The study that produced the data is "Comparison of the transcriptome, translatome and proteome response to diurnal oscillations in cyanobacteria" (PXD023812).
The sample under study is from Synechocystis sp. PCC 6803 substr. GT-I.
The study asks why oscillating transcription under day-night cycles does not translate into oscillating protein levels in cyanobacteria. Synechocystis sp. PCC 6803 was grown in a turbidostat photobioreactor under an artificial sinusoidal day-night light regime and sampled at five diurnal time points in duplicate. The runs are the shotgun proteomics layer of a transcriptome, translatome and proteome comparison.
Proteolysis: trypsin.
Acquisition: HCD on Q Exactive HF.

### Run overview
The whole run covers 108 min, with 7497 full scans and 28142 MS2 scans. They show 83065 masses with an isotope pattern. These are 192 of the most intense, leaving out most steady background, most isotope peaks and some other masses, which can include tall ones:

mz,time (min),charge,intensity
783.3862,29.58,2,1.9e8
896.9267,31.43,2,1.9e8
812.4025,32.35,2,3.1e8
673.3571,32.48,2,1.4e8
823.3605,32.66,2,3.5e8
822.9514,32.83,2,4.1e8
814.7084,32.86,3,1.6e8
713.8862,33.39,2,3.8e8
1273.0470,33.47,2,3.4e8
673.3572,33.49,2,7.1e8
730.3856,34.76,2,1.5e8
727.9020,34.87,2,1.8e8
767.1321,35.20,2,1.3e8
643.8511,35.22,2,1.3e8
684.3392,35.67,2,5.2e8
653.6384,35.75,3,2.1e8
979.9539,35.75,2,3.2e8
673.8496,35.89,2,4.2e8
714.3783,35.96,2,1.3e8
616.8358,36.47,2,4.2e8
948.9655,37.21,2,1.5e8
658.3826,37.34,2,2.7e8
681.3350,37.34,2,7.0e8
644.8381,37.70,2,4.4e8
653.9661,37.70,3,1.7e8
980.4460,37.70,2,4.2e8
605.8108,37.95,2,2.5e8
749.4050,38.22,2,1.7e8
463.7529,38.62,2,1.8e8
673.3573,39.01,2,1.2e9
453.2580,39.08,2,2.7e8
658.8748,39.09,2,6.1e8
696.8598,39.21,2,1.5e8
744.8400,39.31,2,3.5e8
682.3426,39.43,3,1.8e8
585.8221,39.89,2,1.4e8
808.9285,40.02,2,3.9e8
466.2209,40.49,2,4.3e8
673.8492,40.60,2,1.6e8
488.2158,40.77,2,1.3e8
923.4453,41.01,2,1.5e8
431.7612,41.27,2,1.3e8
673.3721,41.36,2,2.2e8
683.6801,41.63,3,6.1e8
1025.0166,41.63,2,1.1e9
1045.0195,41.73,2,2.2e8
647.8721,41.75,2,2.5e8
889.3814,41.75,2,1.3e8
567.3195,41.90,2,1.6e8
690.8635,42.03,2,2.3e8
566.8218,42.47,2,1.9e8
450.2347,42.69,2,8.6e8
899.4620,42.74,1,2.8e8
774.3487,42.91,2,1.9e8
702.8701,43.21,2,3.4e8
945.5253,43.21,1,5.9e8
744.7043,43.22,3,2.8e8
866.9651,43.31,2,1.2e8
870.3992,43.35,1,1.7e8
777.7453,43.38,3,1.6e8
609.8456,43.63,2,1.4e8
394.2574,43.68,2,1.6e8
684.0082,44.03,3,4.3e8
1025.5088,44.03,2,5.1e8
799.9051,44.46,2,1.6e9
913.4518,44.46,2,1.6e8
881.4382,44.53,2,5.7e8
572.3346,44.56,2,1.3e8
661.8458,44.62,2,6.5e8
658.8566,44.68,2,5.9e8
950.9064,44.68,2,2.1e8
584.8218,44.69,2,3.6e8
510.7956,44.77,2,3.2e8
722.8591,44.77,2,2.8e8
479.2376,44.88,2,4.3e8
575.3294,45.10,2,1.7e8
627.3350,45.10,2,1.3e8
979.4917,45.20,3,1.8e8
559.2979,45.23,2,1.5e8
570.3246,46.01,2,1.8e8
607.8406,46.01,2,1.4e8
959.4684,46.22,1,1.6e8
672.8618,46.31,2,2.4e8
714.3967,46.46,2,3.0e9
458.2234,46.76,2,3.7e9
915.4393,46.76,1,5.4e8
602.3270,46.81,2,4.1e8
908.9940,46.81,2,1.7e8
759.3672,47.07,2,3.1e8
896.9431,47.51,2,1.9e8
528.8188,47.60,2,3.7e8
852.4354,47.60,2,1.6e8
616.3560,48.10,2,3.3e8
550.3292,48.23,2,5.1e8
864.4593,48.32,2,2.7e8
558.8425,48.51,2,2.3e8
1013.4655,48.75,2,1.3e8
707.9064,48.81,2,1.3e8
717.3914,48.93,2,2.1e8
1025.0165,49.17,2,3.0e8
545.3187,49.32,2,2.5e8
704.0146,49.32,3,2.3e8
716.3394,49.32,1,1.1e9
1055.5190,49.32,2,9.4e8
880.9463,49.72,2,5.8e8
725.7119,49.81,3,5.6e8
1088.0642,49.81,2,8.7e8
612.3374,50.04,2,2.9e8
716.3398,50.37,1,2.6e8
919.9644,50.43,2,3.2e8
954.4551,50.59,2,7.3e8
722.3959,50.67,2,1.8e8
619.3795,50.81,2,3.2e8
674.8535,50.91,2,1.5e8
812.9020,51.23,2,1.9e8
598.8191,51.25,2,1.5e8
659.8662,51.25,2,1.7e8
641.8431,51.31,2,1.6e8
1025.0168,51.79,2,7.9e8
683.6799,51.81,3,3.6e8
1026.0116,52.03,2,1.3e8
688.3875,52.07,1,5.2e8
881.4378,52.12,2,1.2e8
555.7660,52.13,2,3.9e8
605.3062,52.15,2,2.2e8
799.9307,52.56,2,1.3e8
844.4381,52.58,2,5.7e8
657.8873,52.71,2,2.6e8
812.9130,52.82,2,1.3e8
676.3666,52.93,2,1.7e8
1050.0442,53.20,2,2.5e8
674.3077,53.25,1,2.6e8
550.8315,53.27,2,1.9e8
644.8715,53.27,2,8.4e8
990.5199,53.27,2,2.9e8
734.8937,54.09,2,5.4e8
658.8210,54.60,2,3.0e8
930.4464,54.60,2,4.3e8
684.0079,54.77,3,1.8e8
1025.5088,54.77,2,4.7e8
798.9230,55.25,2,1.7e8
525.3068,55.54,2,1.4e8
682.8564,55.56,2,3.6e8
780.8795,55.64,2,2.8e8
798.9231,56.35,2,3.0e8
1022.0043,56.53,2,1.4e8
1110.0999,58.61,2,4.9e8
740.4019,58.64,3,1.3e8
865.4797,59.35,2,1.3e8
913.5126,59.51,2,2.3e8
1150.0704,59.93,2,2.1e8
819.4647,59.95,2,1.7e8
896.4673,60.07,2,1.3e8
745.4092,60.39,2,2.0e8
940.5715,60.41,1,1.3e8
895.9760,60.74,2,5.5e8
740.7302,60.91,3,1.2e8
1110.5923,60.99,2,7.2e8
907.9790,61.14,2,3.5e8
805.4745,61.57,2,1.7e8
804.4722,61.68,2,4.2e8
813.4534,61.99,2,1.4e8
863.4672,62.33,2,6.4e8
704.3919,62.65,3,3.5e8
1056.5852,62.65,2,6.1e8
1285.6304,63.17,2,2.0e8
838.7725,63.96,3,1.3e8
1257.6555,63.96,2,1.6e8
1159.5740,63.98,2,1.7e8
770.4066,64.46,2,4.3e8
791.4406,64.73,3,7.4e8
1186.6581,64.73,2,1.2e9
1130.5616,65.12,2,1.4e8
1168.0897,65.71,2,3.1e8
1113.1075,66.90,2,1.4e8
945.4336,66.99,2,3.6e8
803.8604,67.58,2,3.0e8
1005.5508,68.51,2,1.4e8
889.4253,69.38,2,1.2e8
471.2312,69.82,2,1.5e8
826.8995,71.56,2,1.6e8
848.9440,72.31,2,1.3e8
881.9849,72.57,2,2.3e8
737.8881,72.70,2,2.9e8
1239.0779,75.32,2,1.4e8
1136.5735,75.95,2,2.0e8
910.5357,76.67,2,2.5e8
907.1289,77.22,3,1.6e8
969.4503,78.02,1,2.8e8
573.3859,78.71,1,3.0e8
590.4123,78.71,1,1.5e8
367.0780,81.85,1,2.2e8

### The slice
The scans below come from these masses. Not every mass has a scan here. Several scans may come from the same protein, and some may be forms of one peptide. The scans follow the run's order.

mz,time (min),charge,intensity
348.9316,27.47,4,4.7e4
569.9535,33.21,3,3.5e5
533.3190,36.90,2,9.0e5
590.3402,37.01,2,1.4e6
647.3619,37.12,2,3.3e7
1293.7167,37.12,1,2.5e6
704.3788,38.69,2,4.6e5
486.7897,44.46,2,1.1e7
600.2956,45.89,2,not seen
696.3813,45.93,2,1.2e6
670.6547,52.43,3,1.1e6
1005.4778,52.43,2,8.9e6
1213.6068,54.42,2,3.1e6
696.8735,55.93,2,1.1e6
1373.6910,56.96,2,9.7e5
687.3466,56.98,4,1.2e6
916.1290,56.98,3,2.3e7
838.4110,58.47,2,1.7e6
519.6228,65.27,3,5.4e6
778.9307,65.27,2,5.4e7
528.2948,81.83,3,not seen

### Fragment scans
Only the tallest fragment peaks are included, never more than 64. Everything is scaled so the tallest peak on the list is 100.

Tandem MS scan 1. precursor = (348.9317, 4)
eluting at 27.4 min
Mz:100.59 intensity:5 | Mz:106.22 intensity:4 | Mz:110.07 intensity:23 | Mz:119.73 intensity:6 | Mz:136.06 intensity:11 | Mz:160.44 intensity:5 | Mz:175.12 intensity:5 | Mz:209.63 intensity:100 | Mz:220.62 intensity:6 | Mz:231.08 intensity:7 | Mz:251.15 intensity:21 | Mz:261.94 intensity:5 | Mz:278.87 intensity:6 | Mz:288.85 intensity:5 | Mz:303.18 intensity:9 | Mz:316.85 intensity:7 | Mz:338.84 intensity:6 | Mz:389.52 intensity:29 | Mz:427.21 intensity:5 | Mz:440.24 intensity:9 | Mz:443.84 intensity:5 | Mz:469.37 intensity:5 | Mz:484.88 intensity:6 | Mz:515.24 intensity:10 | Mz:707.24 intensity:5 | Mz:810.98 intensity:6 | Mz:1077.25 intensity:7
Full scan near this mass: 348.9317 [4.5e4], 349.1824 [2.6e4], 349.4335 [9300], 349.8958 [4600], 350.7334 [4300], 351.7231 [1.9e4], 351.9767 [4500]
Fragment ions: 175.12: y1 +R, 303.18: y2 +Q, 440.24: y3 +H, 220.62: y3^2+, 515.24: y8^2+, 389.52: y9^3+ +H, 427.21: y10^3+ +L, 110.07: immonium H
Possible identities: {"LLHMEDTLHQR": "high, 99%"}
Protein: ATP-dependent Clp protease regulatory subunit (clpC, Q55662)

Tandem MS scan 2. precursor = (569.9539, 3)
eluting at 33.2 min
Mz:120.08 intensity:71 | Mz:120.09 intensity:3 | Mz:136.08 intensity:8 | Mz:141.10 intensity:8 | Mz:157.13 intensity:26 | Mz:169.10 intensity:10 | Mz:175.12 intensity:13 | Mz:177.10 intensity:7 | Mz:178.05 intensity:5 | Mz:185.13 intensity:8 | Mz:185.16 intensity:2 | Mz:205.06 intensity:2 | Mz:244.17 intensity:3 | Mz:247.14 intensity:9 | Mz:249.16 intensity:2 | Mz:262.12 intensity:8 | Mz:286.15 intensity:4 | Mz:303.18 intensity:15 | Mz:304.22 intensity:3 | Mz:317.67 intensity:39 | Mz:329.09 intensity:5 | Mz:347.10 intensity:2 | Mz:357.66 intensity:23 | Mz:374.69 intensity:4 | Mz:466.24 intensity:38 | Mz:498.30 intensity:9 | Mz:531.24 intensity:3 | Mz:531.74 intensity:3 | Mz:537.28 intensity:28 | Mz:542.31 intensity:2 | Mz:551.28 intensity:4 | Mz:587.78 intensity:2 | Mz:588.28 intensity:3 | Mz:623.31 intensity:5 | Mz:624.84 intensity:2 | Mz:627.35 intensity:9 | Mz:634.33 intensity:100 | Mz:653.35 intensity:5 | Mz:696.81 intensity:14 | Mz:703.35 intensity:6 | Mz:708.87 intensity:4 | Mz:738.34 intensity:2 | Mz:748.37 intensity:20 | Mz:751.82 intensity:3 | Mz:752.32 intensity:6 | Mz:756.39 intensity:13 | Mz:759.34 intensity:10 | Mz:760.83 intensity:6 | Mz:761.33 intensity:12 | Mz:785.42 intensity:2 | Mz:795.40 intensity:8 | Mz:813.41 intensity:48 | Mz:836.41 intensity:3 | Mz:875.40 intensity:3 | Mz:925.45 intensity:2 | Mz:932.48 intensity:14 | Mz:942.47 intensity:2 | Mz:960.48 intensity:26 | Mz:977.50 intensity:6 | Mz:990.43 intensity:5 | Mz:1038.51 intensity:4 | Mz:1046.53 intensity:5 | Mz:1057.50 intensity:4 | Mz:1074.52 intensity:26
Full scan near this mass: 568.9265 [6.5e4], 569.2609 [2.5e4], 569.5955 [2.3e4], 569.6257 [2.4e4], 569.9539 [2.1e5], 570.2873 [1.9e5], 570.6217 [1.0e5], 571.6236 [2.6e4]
Fragment ions: 175.12: y1 +R, 303.18: y3 +GA, 466.24: y4 +Y, 537.28: y5 +A, 634.33: y6 +P, 317.67: y6^2+, 748.37: y7 +N, 374.69: y7^2+, 286.15: b2 +ER, 498.30: b4 +IV, 627.35: b5 +E, 756.39: b6 +E, 813.41: b7 +G, 960.48: b8 +F, 1074.52: b9 +N, 795.40: b7-18, 942.47: b8-18, 1057.50: b9-17, 785.42: a7, 932.48: a8, 1046.53: a9, 141.10: internal PA-28, 169.10: internal PA, 262.12: internal FN, 120.08: immonium F, 136.08: immonium Y
Possible identities: {"ERIVEEGFNPAYGAR": "high, 99%"}
Protein: ATP-dependent Clp protease regulatory subunit (clpC, Q55662)

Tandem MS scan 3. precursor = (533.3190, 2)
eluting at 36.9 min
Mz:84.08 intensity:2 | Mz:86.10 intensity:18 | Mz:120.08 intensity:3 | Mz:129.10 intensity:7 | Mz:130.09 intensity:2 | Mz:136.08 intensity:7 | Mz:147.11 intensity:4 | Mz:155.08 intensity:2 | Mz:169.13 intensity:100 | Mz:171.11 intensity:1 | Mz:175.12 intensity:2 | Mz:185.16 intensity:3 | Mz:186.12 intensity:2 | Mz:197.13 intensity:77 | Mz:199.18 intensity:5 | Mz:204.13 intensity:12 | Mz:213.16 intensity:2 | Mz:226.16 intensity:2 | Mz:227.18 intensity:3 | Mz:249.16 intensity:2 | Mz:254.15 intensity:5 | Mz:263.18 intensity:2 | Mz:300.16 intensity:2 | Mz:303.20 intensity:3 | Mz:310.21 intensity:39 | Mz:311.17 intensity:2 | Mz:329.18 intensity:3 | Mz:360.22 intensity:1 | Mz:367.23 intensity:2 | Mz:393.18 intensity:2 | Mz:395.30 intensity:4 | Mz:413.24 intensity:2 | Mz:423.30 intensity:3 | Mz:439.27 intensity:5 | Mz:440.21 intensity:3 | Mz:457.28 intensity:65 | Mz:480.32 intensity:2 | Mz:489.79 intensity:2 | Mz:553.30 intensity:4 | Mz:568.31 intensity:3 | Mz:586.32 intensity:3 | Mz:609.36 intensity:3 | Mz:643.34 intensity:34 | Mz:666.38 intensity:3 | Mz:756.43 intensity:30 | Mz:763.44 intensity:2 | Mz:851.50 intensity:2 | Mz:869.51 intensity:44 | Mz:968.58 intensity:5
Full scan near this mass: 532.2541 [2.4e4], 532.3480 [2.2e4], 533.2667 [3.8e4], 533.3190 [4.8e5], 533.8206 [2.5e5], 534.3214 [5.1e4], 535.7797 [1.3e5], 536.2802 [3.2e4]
Fragment ions: 147.11: y1 +K, 204.13: y2 +G, 303.20: y3 +V, 360.22: y4 +G, 457.28: y5 +P, 586.32: y6 +E, 643.34: y7 +G, 756.43: y8 +I, 869.51: y9 +L, 968.58: y10 +V, 197.13: b2 +PV, 310.21: b3 +L, 423.30: b4 +I, 480.32: b5 +G, 609.36: b6 +E, 763.44: b8 +PG, 129.10: y1-18, 130.09: y1-17, 186.12: y2-18, 568.31: y6-18, 851.50: y9-18, 169.13: a2, 395.30: a4, 155.08: internal PG, 171.11: internal IG, 185.16: internal VL-28, 199.18: internal LI-28, 213.16: internal VL, 227.18: internal LI, 254.15: internal PGV, 300.16: internal IGE, 311.17: internal PGVG, 413.24: internal LIGE, 84.08: immonium K-17, 86.10: immonium L/I
Possible identities: {"PVLIGEPGVGK": "high, 99%"}
Protein: ATP-dependent Clp protease regulatory subunit (clpC, Q55662) (or a close relative)

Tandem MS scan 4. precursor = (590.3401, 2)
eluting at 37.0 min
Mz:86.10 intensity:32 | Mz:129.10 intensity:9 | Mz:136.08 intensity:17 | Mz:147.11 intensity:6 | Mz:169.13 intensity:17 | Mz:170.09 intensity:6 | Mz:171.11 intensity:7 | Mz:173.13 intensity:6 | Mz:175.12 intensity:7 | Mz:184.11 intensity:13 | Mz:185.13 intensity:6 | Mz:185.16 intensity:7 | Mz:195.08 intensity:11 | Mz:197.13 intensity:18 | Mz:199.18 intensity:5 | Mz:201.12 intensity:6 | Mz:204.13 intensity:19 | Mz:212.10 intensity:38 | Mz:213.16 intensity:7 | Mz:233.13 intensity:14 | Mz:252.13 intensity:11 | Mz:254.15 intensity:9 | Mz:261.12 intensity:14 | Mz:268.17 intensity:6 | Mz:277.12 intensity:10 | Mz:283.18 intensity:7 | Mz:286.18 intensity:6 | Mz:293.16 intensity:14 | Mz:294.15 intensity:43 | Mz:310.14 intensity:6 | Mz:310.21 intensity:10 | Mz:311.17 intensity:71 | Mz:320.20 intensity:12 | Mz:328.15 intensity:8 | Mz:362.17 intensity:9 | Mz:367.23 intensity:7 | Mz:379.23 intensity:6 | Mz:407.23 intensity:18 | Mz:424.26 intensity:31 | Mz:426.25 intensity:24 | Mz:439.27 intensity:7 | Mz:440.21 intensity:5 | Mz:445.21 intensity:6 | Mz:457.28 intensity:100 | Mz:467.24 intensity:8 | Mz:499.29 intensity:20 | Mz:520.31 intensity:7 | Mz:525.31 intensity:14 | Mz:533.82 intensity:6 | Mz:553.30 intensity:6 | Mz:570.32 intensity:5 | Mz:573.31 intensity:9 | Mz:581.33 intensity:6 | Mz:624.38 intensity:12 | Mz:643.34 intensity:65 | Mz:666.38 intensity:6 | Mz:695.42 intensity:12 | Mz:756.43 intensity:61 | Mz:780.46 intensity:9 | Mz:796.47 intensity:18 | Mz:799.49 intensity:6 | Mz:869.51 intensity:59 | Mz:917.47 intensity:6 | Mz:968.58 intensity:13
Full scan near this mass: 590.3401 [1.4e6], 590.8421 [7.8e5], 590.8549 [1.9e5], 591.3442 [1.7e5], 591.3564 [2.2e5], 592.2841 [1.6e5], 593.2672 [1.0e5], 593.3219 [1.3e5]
Against scan 3, the neutral mass is about 114.04 Da heavier. The peaks in common include that scan's y1, y2, y5, y7, y8, y9 and y10. Moved by the same mass: scan 3's b2 to 311.17 (b3 here), b3 to 424.26 (b4 here).
Fragment ions: 147.11: y1 +K, 204.13: y2 +G, 457.28: y5 +PGV, 643.34: y7 +GE, 756.43: y8 +I, 869.51: y9 +L, 968.58: y10 +V, 212.10: b2 +NP, 311.17: b3 +V, 424.26: b4 +L, 129.10: y1-18, 286.18: y3-17, 195.08: b2-17, 293.16: b3-18, 294.15: b3-17, 407.23: b4-17, 520.31: b5-17, 184.11: a2, 283.18: a3, 581.33: p-18^2+, 169.13: internal PV-28, 171.11: internal IG, 185.16: internal VL-28, 197.13: internal PV, 213.16: internal VL, 254.15: internal PGV, 310.21: internal PVL, 86.10: immonium L/I
Possible identities: {"NPVLIGEPGVGK": "high, 99%"}
Protein: ATP-dependent Clp protease regulatory subunit (clpC, Q55662) (or a close relative)

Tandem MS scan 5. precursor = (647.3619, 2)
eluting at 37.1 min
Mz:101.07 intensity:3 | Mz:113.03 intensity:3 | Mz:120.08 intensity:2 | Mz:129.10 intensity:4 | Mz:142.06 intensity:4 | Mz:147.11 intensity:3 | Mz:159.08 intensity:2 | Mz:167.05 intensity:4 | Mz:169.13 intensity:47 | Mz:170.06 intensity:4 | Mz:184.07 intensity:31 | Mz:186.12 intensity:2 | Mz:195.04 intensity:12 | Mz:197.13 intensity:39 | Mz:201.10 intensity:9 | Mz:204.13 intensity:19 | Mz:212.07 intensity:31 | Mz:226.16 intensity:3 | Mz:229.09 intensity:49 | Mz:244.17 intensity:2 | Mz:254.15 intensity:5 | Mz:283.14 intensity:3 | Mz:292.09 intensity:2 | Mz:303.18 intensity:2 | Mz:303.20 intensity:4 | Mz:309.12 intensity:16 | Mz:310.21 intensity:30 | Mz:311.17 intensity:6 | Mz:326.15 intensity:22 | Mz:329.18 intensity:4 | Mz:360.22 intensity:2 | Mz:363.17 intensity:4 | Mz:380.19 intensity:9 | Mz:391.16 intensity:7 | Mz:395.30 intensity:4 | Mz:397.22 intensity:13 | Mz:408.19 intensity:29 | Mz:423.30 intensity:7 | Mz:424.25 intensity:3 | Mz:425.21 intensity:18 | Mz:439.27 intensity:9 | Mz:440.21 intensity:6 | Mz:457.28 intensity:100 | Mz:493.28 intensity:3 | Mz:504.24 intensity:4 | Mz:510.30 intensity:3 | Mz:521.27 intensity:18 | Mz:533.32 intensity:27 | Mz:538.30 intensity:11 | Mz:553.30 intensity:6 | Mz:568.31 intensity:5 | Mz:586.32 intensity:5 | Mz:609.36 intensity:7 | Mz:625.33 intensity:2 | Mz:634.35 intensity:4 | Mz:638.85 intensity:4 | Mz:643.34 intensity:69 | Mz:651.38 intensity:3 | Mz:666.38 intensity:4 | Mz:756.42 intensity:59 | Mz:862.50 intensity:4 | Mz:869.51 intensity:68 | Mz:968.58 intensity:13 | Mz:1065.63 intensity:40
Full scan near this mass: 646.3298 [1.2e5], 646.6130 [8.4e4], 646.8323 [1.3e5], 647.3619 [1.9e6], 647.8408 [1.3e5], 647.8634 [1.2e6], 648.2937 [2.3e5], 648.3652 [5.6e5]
Relative to scan 4, this peptide measures about 114.04 Da heavier. The peaks in common include scan 4's y1, y2, y5, y7, y8, y9 and y10. Moved by the same mass: scan 4's b2 to 326.15 (b3 here), b3 to 425.21 (b4 here), b4 to 538.30 (b5 here).
Fragment ions: 147.11: y1 +K, 204.13: y2 +G, 303.20: y3 +V, 360.22: y4 +G, 457.28: y5 +P, 586.32: y6 +E, 643.34: y7 +G, 756.42: y8 +I, 869.51: y9 +L, 968.58: y10 +V, 1065.63: y11 +P, 533.32: y11^2+, 229.09: b2 +NN, 326.15: b3 +P, 425.21: b4 +V, 538.30: b5 +L, 651.38: b6 +I, 129.10: y1-18, 186.12: y2-18, 568.31: y6-18, 625.33: y7-18, 212.07: b2-17, 309.12: b3-17, 408.19: b4-17, 521.27: b5-17, 634.35: b6-17, 201.10: a2, 397.22: a4, 510.30: a5, 638.85: p-17^2+, 169.13: internal PV-28, 197.13: internal PV, 254.15: internal PGV, 310.21: internal PVL, 311.17: internal NPV, 423.30: internal PVLI, 424.25: internal NPVL, 609.36: internal PVLIGE
Possible identities: {"NNPVLIGEPGVGK": "high, 99%"}
Protein: ATP-dependent Clp protease regulatory subunit (clpC, Q55662) (or a close relative)

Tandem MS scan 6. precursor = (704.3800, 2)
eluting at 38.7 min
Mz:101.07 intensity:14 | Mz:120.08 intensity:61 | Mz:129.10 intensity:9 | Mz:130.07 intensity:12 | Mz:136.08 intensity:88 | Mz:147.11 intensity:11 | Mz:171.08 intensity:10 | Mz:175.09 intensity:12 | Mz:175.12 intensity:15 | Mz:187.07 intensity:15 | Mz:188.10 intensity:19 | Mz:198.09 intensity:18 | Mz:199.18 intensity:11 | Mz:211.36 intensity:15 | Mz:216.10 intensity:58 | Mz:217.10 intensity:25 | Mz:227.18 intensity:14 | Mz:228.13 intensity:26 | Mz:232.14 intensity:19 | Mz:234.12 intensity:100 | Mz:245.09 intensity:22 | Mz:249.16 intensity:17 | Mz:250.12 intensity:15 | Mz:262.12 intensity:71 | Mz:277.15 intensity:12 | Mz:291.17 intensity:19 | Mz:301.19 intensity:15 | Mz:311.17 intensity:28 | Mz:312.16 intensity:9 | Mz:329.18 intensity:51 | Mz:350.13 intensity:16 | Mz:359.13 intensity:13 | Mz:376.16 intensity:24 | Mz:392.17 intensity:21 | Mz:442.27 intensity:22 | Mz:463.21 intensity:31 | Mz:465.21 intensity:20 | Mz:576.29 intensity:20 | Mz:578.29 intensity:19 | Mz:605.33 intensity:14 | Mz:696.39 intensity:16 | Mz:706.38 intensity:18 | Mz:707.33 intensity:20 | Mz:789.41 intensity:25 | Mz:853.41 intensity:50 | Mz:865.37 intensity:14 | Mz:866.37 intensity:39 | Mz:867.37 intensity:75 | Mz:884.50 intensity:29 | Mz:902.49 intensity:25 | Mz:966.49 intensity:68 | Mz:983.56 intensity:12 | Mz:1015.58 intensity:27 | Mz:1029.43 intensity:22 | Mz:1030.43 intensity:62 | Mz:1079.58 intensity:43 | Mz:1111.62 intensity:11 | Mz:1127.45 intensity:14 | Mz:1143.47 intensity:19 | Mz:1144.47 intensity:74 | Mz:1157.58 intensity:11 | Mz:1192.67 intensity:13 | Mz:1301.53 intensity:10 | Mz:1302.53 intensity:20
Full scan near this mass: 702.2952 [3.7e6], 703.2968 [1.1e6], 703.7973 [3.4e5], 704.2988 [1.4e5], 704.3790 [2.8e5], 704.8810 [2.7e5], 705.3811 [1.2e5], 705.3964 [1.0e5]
Fragment ions: 147.11: y1 +K, 291.17: y3 +GS, 605.33: y6 +SNI, 706.38: y7 +T, 853.41: y8 +M(+15.99), 966.49: y9 +I, 1079.58: y10 +L, 1192.67: y11 +L, 216.10: b2 +NT, 329.18: b3 +L, 442.27: b4 +L, 129.10: y1-18, 789.41: y8-64, 902.49: y9-64, 1015.58: y10-64, 198.09: b2-18, 311.17: b3-18, 312.16: b3-17, 1157.58: b11-17, 188.10: a2, 301.19: a3
Possible identities: {"NTLLIM(+15.99)TSNIGSK": "high, 99%"}
Protein: ATP-dependent Clp protease regulatory subunit (clpC, Q55662)

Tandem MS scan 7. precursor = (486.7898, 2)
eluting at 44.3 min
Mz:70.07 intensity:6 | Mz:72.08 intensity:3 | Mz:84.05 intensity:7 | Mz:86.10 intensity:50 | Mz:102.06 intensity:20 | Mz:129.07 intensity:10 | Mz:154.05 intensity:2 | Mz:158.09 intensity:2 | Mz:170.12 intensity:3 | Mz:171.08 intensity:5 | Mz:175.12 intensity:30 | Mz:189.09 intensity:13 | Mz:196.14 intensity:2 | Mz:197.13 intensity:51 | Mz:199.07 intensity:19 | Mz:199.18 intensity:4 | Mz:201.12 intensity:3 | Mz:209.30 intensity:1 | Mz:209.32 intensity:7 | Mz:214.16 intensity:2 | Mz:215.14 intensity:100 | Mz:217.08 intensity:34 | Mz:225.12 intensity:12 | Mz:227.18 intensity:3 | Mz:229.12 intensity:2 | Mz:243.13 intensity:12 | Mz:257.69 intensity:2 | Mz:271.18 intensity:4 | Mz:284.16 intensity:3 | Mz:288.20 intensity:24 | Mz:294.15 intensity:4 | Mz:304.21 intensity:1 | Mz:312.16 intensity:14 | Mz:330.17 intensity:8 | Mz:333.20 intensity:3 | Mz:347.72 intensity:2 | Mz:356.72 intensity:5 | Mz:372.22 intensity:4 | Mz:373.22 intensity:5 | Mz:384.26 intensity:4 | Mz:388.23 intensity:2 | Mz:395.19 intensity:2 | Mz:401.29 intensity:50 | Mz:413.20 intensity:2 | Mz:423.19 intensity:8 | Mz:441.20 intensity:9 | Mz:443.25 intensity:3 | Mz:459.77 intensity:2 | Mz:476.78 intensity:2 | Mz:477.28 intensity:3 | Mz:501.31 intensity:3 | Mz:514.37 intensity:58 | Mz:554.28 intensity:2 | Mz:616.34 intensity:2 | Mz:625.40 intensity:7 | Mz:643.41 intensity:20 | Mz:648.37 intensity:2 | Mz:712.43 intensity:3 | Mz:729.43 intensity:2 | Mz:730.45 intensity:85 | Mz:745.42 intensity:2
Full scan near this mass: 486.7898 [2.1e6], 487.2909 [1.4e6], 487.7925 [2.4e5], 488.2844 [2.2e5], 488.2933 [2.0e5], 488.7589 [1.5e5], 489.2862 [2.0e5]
Fragment ions: 175.12: y1 +R, 288.20: y2 +L, 401.29: y3 +L, 514.37: y4 +I, 257.69: y4^2+, 643.41: y5 +E, 730.45: y6 +S, 243.13: b2 +EI, 330.17: b3 +S, 158.09: y1-17, 271.18: y2-17, 384.26: y3-17, 625.40: y5-18, 712.43: y6-18, 356.72: y6-18^2+, 225.12: b2-18, 312.16: b3-18, 441.20: b4-18, 554.28: b5-18, 102.06: a1, 215.14: a2, 189.09: internal SE-28, 199.07: internal SE-18, 199.18: internal IL-28, 201.12: internal IS, 217.08: internal SE, 227.18: internal IL, 443.25: internal ISEI, 84.05: immonium E-18, 86.10: immonium L/I
Possible identities: {"EISEILLR": "high, 99%"}
Protein: ATP-dependent Clp protease regulatory subunit (clpC, Q55662)

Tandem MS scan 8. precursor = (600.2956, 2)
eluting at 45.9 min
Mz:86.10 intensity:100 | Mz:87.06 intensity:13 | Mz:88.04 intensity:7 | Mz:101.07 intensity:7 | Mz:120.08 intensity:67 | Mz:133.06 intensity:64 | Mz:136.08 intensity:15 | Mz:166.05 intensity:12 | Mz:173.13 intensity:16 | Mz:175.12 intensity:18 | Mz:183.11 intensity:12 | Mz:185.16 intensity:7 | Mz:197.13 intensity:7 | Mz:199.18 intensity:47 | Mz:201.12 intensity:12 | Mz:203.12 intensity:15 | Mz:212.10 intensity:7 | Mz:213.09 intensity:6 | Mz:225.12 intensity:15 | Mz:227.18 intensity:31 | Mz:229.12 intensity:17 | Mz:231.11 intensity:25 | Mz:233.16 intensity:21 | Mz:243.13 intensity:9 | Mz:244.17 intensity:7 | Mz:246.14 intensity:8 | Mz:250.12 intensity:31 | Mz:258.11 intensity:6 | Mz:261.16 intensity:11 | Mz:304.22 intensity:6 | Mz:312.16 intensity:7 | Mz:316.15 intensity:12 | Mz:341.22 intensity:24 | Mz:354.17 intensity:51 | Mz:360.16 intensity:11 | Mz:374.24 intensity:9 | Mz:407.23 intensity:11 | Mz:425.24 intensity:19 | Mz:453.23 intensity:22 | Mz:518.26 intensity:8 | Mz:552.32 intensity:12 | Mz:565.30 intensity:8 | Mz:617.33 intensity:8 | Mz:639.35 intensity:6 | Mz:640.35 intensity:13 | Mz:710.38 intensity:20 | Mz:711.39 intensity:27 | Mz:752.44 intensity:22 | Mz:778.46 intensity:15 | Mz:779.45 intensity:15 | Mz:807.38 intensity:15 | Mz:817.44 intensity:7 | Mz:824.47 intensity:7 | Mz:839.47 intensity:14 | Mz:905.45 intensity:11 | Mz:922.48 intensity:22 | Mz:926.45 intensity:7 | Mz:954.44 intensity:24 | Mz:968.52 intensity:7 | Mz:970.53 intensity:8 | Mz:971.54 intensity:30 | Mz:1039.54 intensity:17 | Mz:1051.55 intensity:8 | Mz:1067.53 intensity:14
Fragment ions: 133.06: y1 +N, 246.14: y2 +L, 922.48: y7, 807.38: b6, 954.44: b7 +F, 1067.53: b8 +L, 229.12: y2-17, 905.45: y7-17, 87.06: a1, 250.12: a2, 926.45: a7, 1039.54: a8, 86.10: immonium L/I, 120.08: immonium F, 136.08: immonium Y
Possible identities: {"NYFRPEFLN": "fairly high, 95%"}
Protein: ATP-dependent Clp protease regulatory subunit (clpC, Q55662)

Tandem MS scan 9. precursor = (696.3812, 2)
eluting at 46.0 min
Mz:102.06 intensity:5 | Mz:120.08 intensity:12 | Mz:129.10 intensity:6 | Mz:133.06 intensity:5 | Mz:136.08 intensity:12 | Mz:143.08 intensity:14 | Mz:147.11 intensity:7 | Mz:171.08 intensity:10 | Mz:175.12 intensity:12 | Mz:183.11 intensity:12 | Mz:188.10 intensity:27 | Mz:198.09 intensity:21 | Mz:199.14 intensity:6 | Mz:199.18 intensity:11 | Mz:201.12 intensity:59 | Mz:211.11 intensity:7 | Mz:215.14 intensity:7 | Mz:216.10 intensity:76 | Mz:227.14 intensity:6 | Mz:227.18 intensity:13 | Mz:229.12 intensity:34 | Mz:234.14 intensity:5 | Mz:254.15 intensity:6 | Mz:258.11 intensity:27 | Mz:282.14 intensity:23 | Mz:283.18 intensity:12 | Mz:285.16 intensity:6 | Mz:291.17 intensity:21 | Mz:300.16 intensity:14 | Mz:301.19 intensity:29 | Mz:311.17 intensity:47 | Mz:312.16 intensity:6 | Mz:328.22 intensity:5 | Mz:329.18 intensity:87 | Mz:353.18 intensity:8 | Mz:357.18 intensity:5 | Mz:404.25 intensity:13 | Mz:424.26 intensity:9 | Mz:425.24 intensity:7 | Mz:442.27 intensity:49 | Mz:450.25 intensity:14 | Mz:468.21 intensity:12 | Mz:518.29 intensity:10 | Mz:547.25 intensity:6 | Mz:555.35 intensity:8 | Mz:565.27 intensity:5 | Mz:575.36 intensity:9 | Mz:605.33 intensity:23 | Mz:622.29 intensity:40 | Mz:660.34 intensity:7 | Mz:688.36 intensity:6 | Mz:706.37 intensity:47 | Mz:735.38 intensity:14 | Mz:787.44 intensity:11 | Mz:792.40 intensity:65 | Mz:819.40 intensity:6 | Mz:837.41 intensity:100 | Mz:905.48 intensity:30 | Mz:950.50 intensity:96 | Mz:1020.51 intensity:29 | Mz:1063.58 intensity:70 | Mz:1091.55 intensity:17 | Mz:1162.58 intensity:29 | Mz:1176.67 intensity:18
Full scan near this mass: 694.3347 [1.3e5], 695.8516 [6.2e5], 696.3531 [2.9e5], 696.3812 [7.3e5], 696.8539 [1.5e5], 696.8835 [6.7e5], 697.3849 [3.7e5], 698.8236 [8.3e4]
Relative to scan 6, this peptide measures about 16.00 Da lighter. Shared peaks include that scan's b2, b3, b4, y1, y3, y6 and y7. Moved by the same mass: scan 6's y8 to 837.41, y9 to 950.50, y10 to 1063.58, y11 to 1176.67.
Fragment ions: 147.11: y1 +K, 234.14: y2 +S, 291.17: y3 +G, 404.25: y4 +I, 518.29: y5 +N, 605.33: y6 +S, 706.37: y7 +T, 837.41: y8 +M, 950.50: y9 +I, 1063.58: y10 +L, 1176.67: y11 +L, 216.10: b2 +NT, 329.18: b3 +L, 442.27: b4 +L, 555.35: b5 +I, 787.44: b7 +MT, 129.10: y1-18, 688.36: y7-18, 819.40: y8-18, 198.09: b2-18, 311.17: b3-18, 312.16: b3-17, 424.26: b4-18, 425.24: b4-17, 188.10: a2, 301.19: a3, 199.18: internal LL-28, 215.14: internal TL, 227.18: internal LL, 285.16: internal NIG, 328.22: internal TLL
Possible identities: {"NTLLIMTSNIGSK": "high, 99%"}
Protein: ATP-dependent Clp protease regulatory subunit (clpC, Q55662)
Further peaks fit a co-eluting peptide: EVAADLGIGDQFR (2+, m/z 695.85): 175.12: y1, 229.12: b2, 300.16: b3, 450.25: y3, 565.27: y4, 622.29: y5, 735.38: y6, 792.40: y7, 905.48: y8, 1020.51: y9, 1091.55: y10, 1162.58: y11

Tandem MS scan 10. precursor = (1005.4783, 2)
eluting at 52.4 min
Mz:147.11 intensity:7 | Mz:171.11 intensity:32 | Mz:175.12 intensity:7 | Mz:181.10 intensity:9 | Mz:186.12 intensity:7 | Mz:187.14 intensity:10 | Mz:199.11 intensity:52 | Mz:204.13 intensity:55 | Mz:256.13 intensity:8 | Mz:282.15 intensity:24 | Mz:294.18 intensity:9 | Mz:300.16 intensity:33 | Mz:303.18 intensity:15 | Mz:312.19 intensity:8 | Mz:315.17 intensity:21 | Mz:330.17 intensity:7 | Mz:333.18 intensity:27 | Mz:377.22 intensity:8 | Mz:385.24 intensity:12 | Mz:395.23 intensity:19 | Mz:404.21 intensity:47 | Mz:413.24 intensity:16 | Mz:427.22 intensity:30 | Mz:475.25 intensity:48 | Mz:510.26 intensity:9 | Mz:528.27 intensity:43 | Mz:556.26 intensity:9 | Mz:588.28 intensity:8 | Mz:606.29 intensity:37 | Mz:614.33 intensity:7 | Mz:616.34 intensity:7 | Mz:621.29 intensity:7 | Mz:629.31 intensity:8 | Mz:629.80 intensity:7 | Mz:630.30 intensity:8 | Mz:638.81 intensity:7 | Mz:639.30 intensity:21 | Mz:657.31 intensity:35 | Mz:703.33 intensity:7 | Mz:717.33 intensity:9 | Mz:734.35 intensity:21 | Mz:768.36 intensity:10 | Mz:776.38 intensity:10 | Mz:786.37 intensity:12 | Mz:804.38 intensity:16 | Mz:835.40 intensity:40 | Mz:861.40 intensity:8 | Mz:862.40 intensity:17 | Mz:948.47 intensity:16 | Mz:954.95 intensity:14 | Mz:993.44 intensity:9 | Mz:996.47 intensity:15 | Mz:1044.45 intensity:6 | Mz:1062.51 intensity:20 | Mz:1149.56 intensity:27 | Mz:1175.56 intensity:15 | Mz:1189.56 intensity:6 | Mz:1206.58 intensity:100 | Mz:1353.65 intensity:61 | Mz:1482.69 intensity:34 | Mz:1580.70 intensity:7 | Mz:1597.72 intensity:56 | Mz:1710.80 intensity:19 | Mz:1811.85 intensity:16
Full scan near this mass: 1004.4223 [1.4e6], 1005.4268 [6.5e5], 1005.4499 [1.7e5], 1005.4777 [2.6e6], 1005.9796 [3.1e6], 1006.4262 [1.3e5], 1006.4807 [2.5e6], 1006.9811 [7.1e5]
Fragment ions: 147.11: y1 +K, 204.13: y2 +G, 333.18: y3 +E, 404.21: y4 +A, 475.25: y5 +A, 606.29: y6 +M, 734.35: y7 +Q, 835.40: y8 +T, 1149.56: y11 +SNL, 1206.58: y12 +G, 1353.65: y13 +F, 1482.69: y14 +E, 1597.72: y15 +D, 1710.80: y16 +L, 1811.85: y17 +T, 954.95: y18^2+ +P, 199.11: b2 +TP, 300.16: b3 +T, 413.24: b4 +L, 528.27: b5 +D, 657.31: b6 +E, 804.38: b7 +F, 861.40: b8 +G, 1175.56: b11 +SNL, 186.12: y2-18, 315.17: y3-18, 588.28: y6-18, 717.33: y7-17, 1580.70: y15-17, 181.10: b2-18, 282.15: b3-18, 395.23: b4-18, 510.26: b5-18, 639.30: b6-18, 786.37: b7-18, 171.11: a2, 385.24: a4, 629.31: a6, 776.38: a7, 996.47: p-18^2+, 294.18: internal PTL-18, 312.19: internal PTL, 330.17: internal TLD, 427.22: internal PTLD, 556.26: internal PTLDE, 703.33: internal PTLDEF
Possible identities: {"TPTLDEFGSNLTQMAAEGK": "high, 99%"}
Protein: ATP-dependent Clp protease regulatory subunit (clpC, Q55662)

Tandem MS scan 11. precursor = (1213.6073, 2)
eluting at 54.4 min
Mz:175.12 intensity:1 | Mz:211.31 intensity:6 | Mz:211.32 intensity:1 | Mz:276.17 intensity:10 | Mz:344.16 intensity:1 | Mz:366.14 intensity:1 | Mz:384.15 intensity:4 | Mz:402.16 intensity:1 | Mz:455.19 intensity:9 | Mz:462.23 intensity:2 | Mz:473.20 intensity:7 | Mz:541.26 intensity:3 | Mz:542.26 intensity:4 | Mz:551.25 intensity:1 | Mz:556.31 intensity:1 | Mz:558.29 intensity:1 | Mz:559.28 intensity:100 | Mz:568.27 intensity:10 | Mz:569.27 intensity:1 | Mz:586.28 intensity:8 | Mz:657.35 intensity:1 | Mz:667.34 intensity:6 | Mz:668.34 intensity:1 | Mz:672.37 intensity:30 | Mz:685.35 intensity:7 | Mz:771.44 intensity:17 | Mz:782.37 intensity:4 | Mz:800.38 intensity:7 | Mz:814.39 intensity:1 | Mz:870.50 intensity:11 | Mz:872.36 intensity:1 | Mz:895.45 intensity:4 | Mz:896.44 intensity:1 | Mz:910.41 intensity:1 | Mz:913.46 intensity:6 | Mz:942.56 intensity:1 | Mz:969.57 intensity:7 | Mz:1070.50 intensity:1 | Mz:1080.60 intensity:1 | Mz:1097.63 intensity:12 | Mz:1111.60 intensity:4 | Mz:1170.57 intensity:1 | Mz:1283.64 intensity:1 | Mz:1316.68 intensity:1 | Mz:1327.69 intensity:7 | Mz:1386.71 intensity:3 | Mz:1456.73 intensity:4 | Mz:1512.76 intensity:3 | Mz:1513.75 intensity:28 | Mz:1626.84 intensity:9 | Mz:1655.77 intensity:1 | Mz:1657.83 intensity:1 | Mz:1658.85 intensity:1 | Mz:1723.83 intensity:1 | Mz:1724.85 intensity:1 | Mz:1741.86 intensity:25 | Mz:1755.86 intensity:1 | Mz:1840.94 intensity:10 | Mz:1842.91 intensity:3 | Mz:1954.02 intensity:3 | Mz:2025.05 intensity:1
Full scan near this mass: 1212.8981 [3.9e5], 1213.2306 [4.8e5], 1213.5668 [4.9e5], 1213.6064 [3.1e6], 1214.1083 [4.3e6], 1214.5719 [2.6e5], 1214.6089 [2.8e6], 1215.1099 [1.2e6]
Fragment ions: 175.12: y1 +R, 276.17: y2 +T, 462.23: y4 +GE, 559.28: y5 +P, 672.37: y6 +I, 771.44: y7 +V, 870.50: y8 +V, 969.57: y9 +V, 1097.63: y10 +Q, 1327.69: y12 +DN(+0.98), 1456.73: y13 +E, 1513.75: y14 +G, 1626.84: y15 +I, 1741.86: y16 +D, 1840.94: y17 +V, 1954.02: y18 +L, 2025.05: y19 +A, 402.16: b4, 473.20: b5 +A, 586.28: b6 +L, 685.35: b7 +V, 800.38: b8 +D, 913.46: b9 +I, 1655.77: b16, 542.26: y5-17, 1080.60: y10-17, 384.15: b4-18, 455.19: b5-18, 568.27: b6-18, 667.34: b7-18, 782.37: b8-18, 895.45: b9-18, 896.44: b9-17, 558.29: a6, 657.35: a7, 344.16: internal GSQA
Possible identities: {"EGSQALVDIGEDN(+0.98)QVVVIPGETR": "high, 98%"}
Protein: ATP-dependent Clp protease regulatory subunit (clpC, Q55662)

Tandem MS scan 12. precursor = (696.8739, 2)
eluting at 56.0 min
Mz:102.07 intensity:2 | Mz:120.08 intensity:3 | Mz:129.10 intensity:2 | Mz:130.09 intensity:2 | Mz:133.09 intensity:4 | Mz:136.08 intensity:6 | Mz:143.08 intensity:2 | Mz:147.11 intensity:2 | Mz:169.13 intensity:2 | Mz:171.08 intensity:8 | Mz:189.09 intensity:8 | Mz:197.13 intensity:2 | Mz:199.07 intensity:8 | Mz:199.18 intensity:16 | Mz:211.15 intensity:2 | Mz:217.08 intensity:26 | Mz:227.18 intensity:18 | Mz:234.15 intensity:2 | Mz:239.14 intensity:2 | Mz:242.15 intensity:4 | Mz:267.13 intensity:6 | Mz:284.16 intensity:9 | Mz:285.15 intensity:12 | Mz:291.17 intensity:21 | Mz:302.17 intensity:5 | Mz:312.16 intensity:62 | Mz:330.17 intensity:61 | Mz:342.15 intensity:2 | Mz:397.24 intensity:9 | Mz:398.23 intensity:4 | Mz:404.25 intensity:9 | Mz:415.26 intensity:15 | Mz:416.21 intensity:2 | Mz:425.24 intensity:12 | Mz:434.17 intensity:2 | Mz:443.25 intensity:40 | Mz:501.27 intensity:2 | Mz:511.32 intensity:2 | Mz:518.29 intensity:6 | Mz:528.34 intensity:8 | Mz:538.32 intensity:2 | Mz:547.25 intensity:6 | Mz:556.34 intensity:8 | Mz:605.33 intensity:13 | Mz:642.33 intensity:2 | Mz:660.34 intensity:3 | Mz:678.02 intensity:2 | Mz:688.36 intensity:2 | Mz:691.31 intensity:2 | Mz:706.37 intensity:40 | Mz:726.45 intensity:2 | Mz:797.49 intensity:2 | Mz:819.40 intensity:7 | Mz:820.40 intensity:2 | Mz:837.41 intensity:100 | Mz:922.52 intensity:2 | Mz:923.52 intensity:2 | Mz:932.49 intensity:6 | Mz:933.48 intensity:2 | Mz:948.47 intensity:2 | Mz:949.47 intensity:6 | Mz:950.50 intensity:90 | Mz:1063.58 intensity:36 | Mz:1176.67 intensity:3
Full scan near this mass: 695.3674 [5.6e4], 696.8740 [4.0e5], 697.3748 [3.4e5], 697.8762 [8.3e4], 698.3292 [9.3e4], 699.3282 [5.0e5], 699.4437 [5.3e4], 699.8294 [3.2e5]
Compared with scan 9, the neutral mass is about 0.99 Da heavier. Shared peaks include that scan's y4, y5, y6, y7, y8, y9, y10 and y11. Moved by the same mass: that scan's b2 to 217.08, b3 to 330.17, b4 to 443.25, b5 to 556.34.
Fragment ions: 147.11: y1 +K, 234.15: y2 +S, 291.17: y3 +G, 404.25: y4 +I, 518.29: y5 +N, 605.33: y6 +S, 706.37: y7 +T, 837.41: y8 +M, 950.50: y9 +I, 1063.58: y10 +L, 1176.67: y11 +L, 217.08: b2 +N(+0.98)T, 330.17: b3 +L, 443.25: b4 +L, 556.34: b5 +I, 129.10: y1-18, 130.09: y1-17, 501.27: y5-17, 819.40: y8-18, 820.40: y8-17, 932.49: y9-18, 199.07: b2-18, 312.16: b3-18, 425.24: b4-18, 538.32: b5-18, 189.09: a2, 302.17: a3, 415.26: a4, 528.34: a5, 688.36: p-17^2+, 199.18: internal LL-28, 227.18: internal LL, 416.21: internal TSNI, 434.17: internal MTSN
Possible identities: {"N(+0.98)TLLIMTSNIGSK": "high, 99%"}
Protein: ATP-dependent Clp protease regulatory subunit (clpC, Q55662)

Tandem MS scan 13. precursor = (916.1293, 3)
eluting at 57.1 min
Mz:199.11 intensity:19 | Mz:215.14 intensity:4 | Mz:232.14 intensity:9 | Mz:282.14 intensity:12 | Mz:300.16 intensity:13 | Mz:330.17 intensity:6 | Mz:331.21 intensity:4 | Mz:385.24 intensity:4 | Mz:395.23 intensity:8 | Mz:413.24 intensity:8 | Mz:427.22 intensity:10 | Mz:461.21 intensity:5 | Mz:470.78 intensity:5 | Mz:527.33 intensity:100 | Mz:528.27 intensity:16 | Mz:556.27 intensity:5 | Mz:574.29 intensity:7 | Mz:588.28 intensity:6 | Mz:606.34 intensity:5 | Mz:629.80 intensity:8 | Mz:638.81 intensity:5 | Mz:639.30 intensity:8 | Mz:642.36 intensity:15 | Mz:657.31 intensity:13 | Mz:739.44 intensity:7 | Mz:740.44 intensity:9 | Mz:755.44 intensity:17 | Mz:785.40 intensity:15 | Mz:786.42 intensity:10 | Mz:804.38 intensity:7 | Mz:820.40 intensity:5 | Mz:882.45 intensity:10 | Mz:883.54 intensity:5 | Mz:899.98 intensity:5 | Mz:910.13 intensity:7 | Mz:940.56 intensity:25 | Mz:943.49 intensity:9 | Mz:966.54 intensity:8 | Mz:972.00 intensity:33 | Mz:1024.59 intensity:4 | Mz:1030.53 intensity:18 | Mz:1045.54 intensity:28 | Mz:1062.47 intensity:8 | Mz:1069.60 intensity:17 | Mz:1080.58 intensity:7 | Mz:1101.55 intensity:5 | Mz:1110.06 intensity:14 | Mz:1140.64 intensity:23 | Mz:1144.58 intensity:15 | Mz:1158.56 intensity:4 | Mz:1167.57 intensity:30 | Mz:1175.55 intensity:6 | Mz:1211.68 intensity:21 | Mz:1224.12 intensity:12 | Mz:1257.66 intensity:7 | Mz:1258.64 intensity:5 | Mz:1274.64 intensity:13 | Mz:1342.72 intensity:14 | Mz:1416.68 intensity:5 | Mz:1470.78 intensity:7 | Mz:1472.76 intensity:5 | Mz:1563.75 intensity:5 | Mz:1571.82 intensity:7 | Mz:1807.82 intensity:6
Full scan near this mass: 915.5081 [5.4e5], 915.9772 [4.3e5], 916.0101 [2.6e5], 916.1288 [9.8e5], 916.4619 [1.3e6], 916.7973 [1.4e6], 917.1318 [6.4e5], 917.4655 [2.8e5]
Against scan 10, this peptide measures about 736.42 Da heavier. The peaks in common include that scan's b2, b3, b4, b5, b6, b7 and b11. Shifted by that mass: that scan's y1 to 883.54 (y8 here), y2 to 940.56 (y9 here), y3 to 1069.60 (y10 here), y4 to 1140.64 (y11 here), y5 to 1211.68 (y12 here).
Fragment ions: 232.14: y2 +GR, 331.21: y3 +V, 527.33: y5 +PV, 642.36: y6 +D, 755.44: y7 +L, 883.54: y8 +K, 940.56: y9 +G, 470.78: y9^2+, 1069.60: y10 +E, 1140.64: y11 +A, 1211.68: y12 +A, 606.34: y12^2+, 1342.72: y13 +M, 1470.78: y14 +Q, 1571.82: y15 +T, 786.42: y15^2+, 899.98: y17^2+ +NL, 943.49: y18^2+ +S, 972.00: y19^2+ +G, 1045.54: y20^2+ +F, 1110.06: y21^2+ +E, 1167.57: y22^2+ +D, 1224.12: y23^2+ +L, 1274.64: y24^2+ +T, 882.45: y25^3+ +P, 199.11: b2 +TP, 300.16: b3 +T, 413.24: b4 +L, 528.27: b5 +D, 657.31: b6 +E, 804.38: b7 +F, 1062.47: b10 +GSN, 1175.55: b11 +L, 1101.55: y21-17^2+, 1158.56: y22-18^2+, 282.14: b3-18, 395.23: b4-18, 639.30: b6-18, 385.24: a4, 910.13: p-18^3+, 215.14: internal TL, 330.17: internal TLD, 427.22: internal PTLD
Possible identities: {"TPTLDEFGSNLTQMAAEGKLDPVVGR": "high, 99%"}
Protein: ATP-dependent Clp protease regulatory subunit (clpC, Q55662)
Further peaks fit a co-eluting peptide: MTVELINPIAIEQGM(+15.99)R (2+, m/z 915.98): 461.21: b4, 574.29: b5, 1030.53: y9, 1144.58: y10, 1257.66: y11

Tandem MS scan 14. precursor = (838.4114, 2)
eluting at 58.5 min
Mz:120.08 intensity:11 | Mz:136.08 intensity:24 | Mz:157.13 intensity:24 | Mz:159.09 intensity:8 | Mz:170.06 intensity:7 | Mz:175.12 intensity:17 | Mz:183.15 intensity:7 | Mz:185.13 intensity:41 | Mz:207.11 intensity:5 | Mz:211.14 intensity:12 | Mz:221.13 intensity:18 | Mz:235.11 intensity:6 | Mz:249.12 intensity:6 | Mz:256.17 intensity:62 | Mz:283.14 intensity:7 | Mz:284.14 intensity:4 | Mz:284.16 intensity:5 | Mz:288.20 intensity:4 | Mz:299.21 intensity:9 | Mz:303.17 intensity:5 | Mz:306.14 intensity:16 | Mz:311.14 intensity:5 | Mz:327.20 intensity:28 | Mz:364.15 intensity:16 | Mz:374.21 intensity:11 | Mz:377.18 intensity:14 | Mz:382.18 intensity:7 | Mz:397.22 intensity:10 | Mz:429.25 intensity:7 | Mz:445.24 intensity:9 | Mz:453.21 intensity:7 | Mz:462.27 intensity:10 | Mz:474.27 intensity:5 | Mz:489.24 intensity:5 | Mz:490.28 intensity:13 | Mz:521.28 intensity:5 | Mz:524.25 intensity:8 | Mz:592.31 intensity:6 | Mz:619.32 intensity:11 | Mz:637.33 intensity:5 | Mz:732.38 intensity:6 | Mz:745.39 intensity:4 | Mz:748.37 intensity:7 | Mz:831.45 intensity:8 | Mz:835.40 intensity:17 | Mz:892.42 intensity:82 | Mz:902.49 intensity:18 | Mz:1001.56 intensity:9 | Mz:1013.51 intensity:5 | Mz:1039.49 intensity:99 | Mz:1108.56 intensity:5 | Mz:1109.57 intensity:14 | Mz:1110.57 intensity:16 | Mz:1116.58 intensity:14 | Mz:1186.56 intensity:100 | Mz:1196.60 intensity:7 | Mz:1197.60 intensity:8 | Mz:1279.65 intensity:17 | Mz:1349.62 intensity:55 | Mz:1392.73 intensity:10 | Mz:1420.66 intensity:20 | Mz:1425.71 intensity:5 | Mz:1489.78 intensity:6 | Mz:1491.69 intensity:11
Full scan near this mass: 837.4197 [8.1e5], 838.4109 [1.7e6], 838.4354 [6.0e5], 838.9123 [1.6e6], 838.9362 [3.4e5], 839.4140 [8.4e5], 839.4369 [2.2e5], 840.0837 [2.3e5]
Fragment ions: 175.12: y1 +R, 288.20: y2 +I, 490.28: y4 +AM, 619.32: y5 +E, 748.37: y6 +E, 835.40: y7 +S, 892.42: y8 +G, 1039.49: y9 +F, 1349.62: y11 +YF, 1420.66: y12 +A, 1491.69: y13 +A, 185.13: b2 +AL, 256.17: b3 +A, 327.20: b4 +A, 637.33: b6 +YF, 157.13: a2, 299.21: a4, 207.11: internal AY-28, 235.11: internal AY, 283.14: internal YF-28, 306.14: internal AAY, 311.14: internal YF, 382.18: internal AYF, 453.21: internal AAYF, 120.08: immonium F, 136.08: immonium Y
Possible identities: {"ALAAYFFGSEEAMIR": "high, 99%"}
Protein: ATP-dependent Clp protease regulatory subunit (clpC, Q55662)
Further peaks fit a co-eluting peptide: WPLYDVAVNQMIAR (2+, m/z 838.44): 284.14: b2, 397.22: b3, 732.38: y6, 831.45: y7, 902.49: y8, 1001.56: y9, 1116.58: y10, 1279.65: y11, 1392.73: y12, 1489.78: y13

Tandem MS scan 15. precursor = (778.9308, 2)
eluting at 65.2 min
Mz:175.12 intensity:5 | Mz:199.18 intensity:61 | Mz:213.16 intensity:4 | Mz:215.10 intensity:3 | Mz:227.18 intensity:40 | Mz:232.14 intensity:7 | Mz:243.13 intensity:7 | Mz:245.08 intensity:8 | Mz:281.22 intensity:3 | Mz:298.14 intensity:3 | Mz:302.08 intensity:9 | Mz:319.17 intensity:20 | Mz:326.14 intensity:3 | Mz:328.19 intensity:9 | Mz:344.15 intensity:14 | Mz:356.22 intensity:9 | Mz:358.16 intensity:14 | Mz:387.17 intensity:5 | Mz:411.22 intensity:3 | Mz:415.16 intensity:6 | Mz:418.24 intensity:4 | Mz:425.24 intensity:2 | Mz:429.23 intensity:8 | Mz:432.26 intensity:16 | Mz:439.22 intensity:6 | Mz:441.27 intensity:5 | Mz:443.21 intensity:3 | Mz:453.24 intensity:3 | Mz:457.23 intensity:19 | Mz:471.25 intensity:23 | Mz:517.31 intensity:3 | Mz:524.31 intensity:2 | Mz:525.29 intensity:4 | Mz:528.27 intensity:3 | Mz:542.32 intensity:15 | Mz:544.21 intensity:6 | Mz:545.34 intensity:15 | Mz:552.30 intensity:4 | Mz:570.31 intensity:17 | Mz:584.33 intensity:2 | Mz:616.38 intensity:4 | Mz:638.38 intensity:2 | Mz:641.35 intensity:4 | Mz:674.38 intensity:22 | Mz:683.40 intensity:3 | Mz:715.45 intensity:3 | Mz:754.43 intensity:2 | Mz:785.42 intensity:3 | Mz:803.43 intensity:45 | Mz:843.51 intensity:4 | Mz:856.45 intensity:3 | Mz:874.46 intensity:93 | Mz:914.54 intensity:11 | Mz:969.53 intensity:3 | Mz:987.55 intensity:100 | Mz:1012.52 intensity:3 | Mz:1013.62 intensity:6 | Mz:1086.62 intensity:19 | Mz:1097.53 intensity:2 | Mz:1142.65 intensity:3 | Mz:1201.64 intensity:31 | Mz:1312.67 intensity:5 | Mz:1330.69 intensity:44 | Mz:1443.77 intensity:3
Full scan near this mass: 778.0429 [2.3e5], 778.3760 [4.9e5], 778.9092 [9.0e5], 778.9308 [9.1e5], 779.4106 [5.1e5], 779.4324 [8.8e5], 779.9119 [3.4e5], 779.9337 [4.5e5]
Fragment ions: 175.12: y1 +R, 232.14: y2 +G, 319.17: y3 +S, 432.26: y4 +L, 545.34: y5 +I, 674.38: y6 +E, 803.43: y7 +E, 874.46: y8 +A, 987.55: y9 +L, 1086.62: y10 +V, 1201.64: y11 +D, 1330.69: y12 +E, 1443.77: y13 +L, 227.18: b2 +LL, 356.22: b3 +E, 471.25: b4 +D, 570.31: b5 +V, 683.40: b6 +L, 754.43: b7 +A, 1012.52: b9 +EE, 785.42: y7-18, 856.45: y8-18, 969.53: y9-18, 1312.67: y12-18, 453.24: b4-18, 552.30: b5-18, 199.18: a2, 542.32: a5, 213.16: internal VL, 215.10: internal DV, 243.13: internal LE, 245.08: internal ED, 326.14: internal EDV-18, 328.19: internal DVL, 344.15: internal EDV, 358.16: internal LED, 443.21: internal LAEE, 457.23: internal LEDV
Possible identities: {"LLEDVLAEEILSGR": "high, 99%"}
Protein: ATP-dependent Clp protease regulatory subunit (clpC, Q55662)

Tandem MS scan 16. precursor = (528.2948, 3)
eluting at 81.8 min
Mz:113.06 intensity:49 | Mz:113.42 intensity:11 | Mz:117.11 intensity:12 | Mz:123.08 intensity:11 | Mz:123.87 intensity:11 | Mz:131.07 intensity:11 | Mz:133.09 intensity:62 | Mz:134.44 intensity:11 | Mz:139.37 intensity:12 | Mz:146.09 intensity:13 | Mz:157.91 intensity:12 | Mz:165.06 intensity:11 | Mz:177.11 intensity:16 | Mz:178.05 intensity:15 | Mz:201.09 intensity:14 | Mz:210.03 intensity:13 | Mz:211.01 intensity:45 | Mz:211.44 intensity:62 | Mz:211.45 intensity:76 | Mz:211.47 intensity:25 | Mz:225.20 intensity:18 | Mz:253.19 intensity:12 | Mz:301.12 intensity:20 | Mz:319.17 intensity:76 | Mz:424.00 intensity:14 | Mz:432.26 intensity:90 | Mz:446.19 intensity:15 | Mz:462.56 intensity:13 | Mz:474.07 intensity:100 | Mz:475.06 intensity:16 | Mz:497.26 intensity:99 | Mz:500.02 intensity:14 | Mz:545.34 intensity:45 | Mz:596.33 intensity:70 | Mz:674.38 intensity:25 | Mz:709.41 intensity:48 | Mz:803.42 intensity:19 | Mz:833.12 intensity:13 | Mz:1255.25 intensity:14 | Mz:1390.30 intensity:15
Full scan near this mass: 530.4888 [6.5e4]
Against scan 15, the neutral mass is about 26.02 Da heavier. Shared peaks include that scan's y3, y4, y5, y6 and y7. Moved by the same mass: scan 15's b2 to 253.19, b4 to 497.26, b5 to 596.33, b6 to 709.41.
Fragment ions: 319.17: y3 +SGR, 432.26: y4 +L, 545.34: y5 +I, 674.38: y6 +E, 803.42: y7 +E, 253.19: b2 +(+26.02)-LL, 497.26: b4 +ED, 596.33: b5 +V, 709.41: b6 +L, 225.20: a2, 201.09: internal AE
Possible identities: {"(+26.02)-LLEDVLAEEILSGR": "fairly high, 90%"}
Protein: ATP-dependent Clp protease regulatory subunit (clpC, Q55662)

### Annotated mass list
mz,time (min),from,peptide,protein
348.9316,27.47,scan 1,LLHMEDTLHQR,clpC
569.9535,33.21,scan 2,ERIVEEGFNPAYGAR,clpC
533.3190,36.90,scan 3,PVLIGEPGVGK,clpC (or a close relative)
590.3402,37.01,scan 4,NPVLIGEPGVGK,clpC (or a close relative)
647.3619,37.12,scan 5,NNPVLIGEPGVGK,clpC (or a close relative)
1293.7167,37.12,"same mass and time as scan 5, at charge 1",NNPVLIGEPGVGK,clpC (or a close relative)
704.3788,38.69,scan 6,NTLLIM(+15.99)TSNIGSK,clpC
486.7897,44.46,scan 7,EISEILLR,clpC
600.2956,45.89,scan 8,NYFRPEFLN,clpC
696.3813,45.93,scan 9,NTLLIMTSNIGSK,clpC
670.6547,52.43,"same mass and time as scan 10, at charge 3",TPTLDEFGSNLTQMAAEGK,clpC
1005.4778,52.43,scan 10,TPTLDEFGSNLTQMAAEGK,clpC
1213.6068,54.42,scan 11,EGSQALVDIGEDN(+0.98)QVVVIPGETR,clpC
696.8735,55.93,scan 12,N(+0.98)TLLIMTSNIGSK,clpC
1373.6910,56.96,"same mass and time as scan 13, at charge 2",TPTLDEFGSNLTQMAAEGKLDPVVGR,clpC
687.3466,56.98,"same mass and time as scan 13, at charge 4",TPTLDEFGSNLTQMAAEGKLDPVVGR,clpC
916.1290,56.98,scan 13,TPTLDEFGSNLTQMAAEGKLDPVVGR,clpC
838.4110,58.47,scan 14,ALAAYFFGSEEAMIR,clpC
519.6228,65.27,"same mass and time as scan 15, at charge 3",LLEDVLAEEILSGR,clpC
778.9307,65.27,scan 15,LLEDVLAEEILSGR,clpC
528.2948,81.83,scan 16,(+26.02)-LLEDVLAEEILSGR,clpC

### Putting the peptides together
- Scans 1, 2, 3, 4, 5, 6, 7, 8, 9, 10, 11, 12, 13, 14, 15 and 16: 13 peptides of ATP-dependent Clp protease regulatory subunit (clpC, Q55662). These scans cover residues 160-185, 202-214, 499-509, 557-571, 651-663, 698-706, 724-731, 752-766, 775-788 and 791-813 of its 821 residues. 3 of the peptides could also come from a close relative.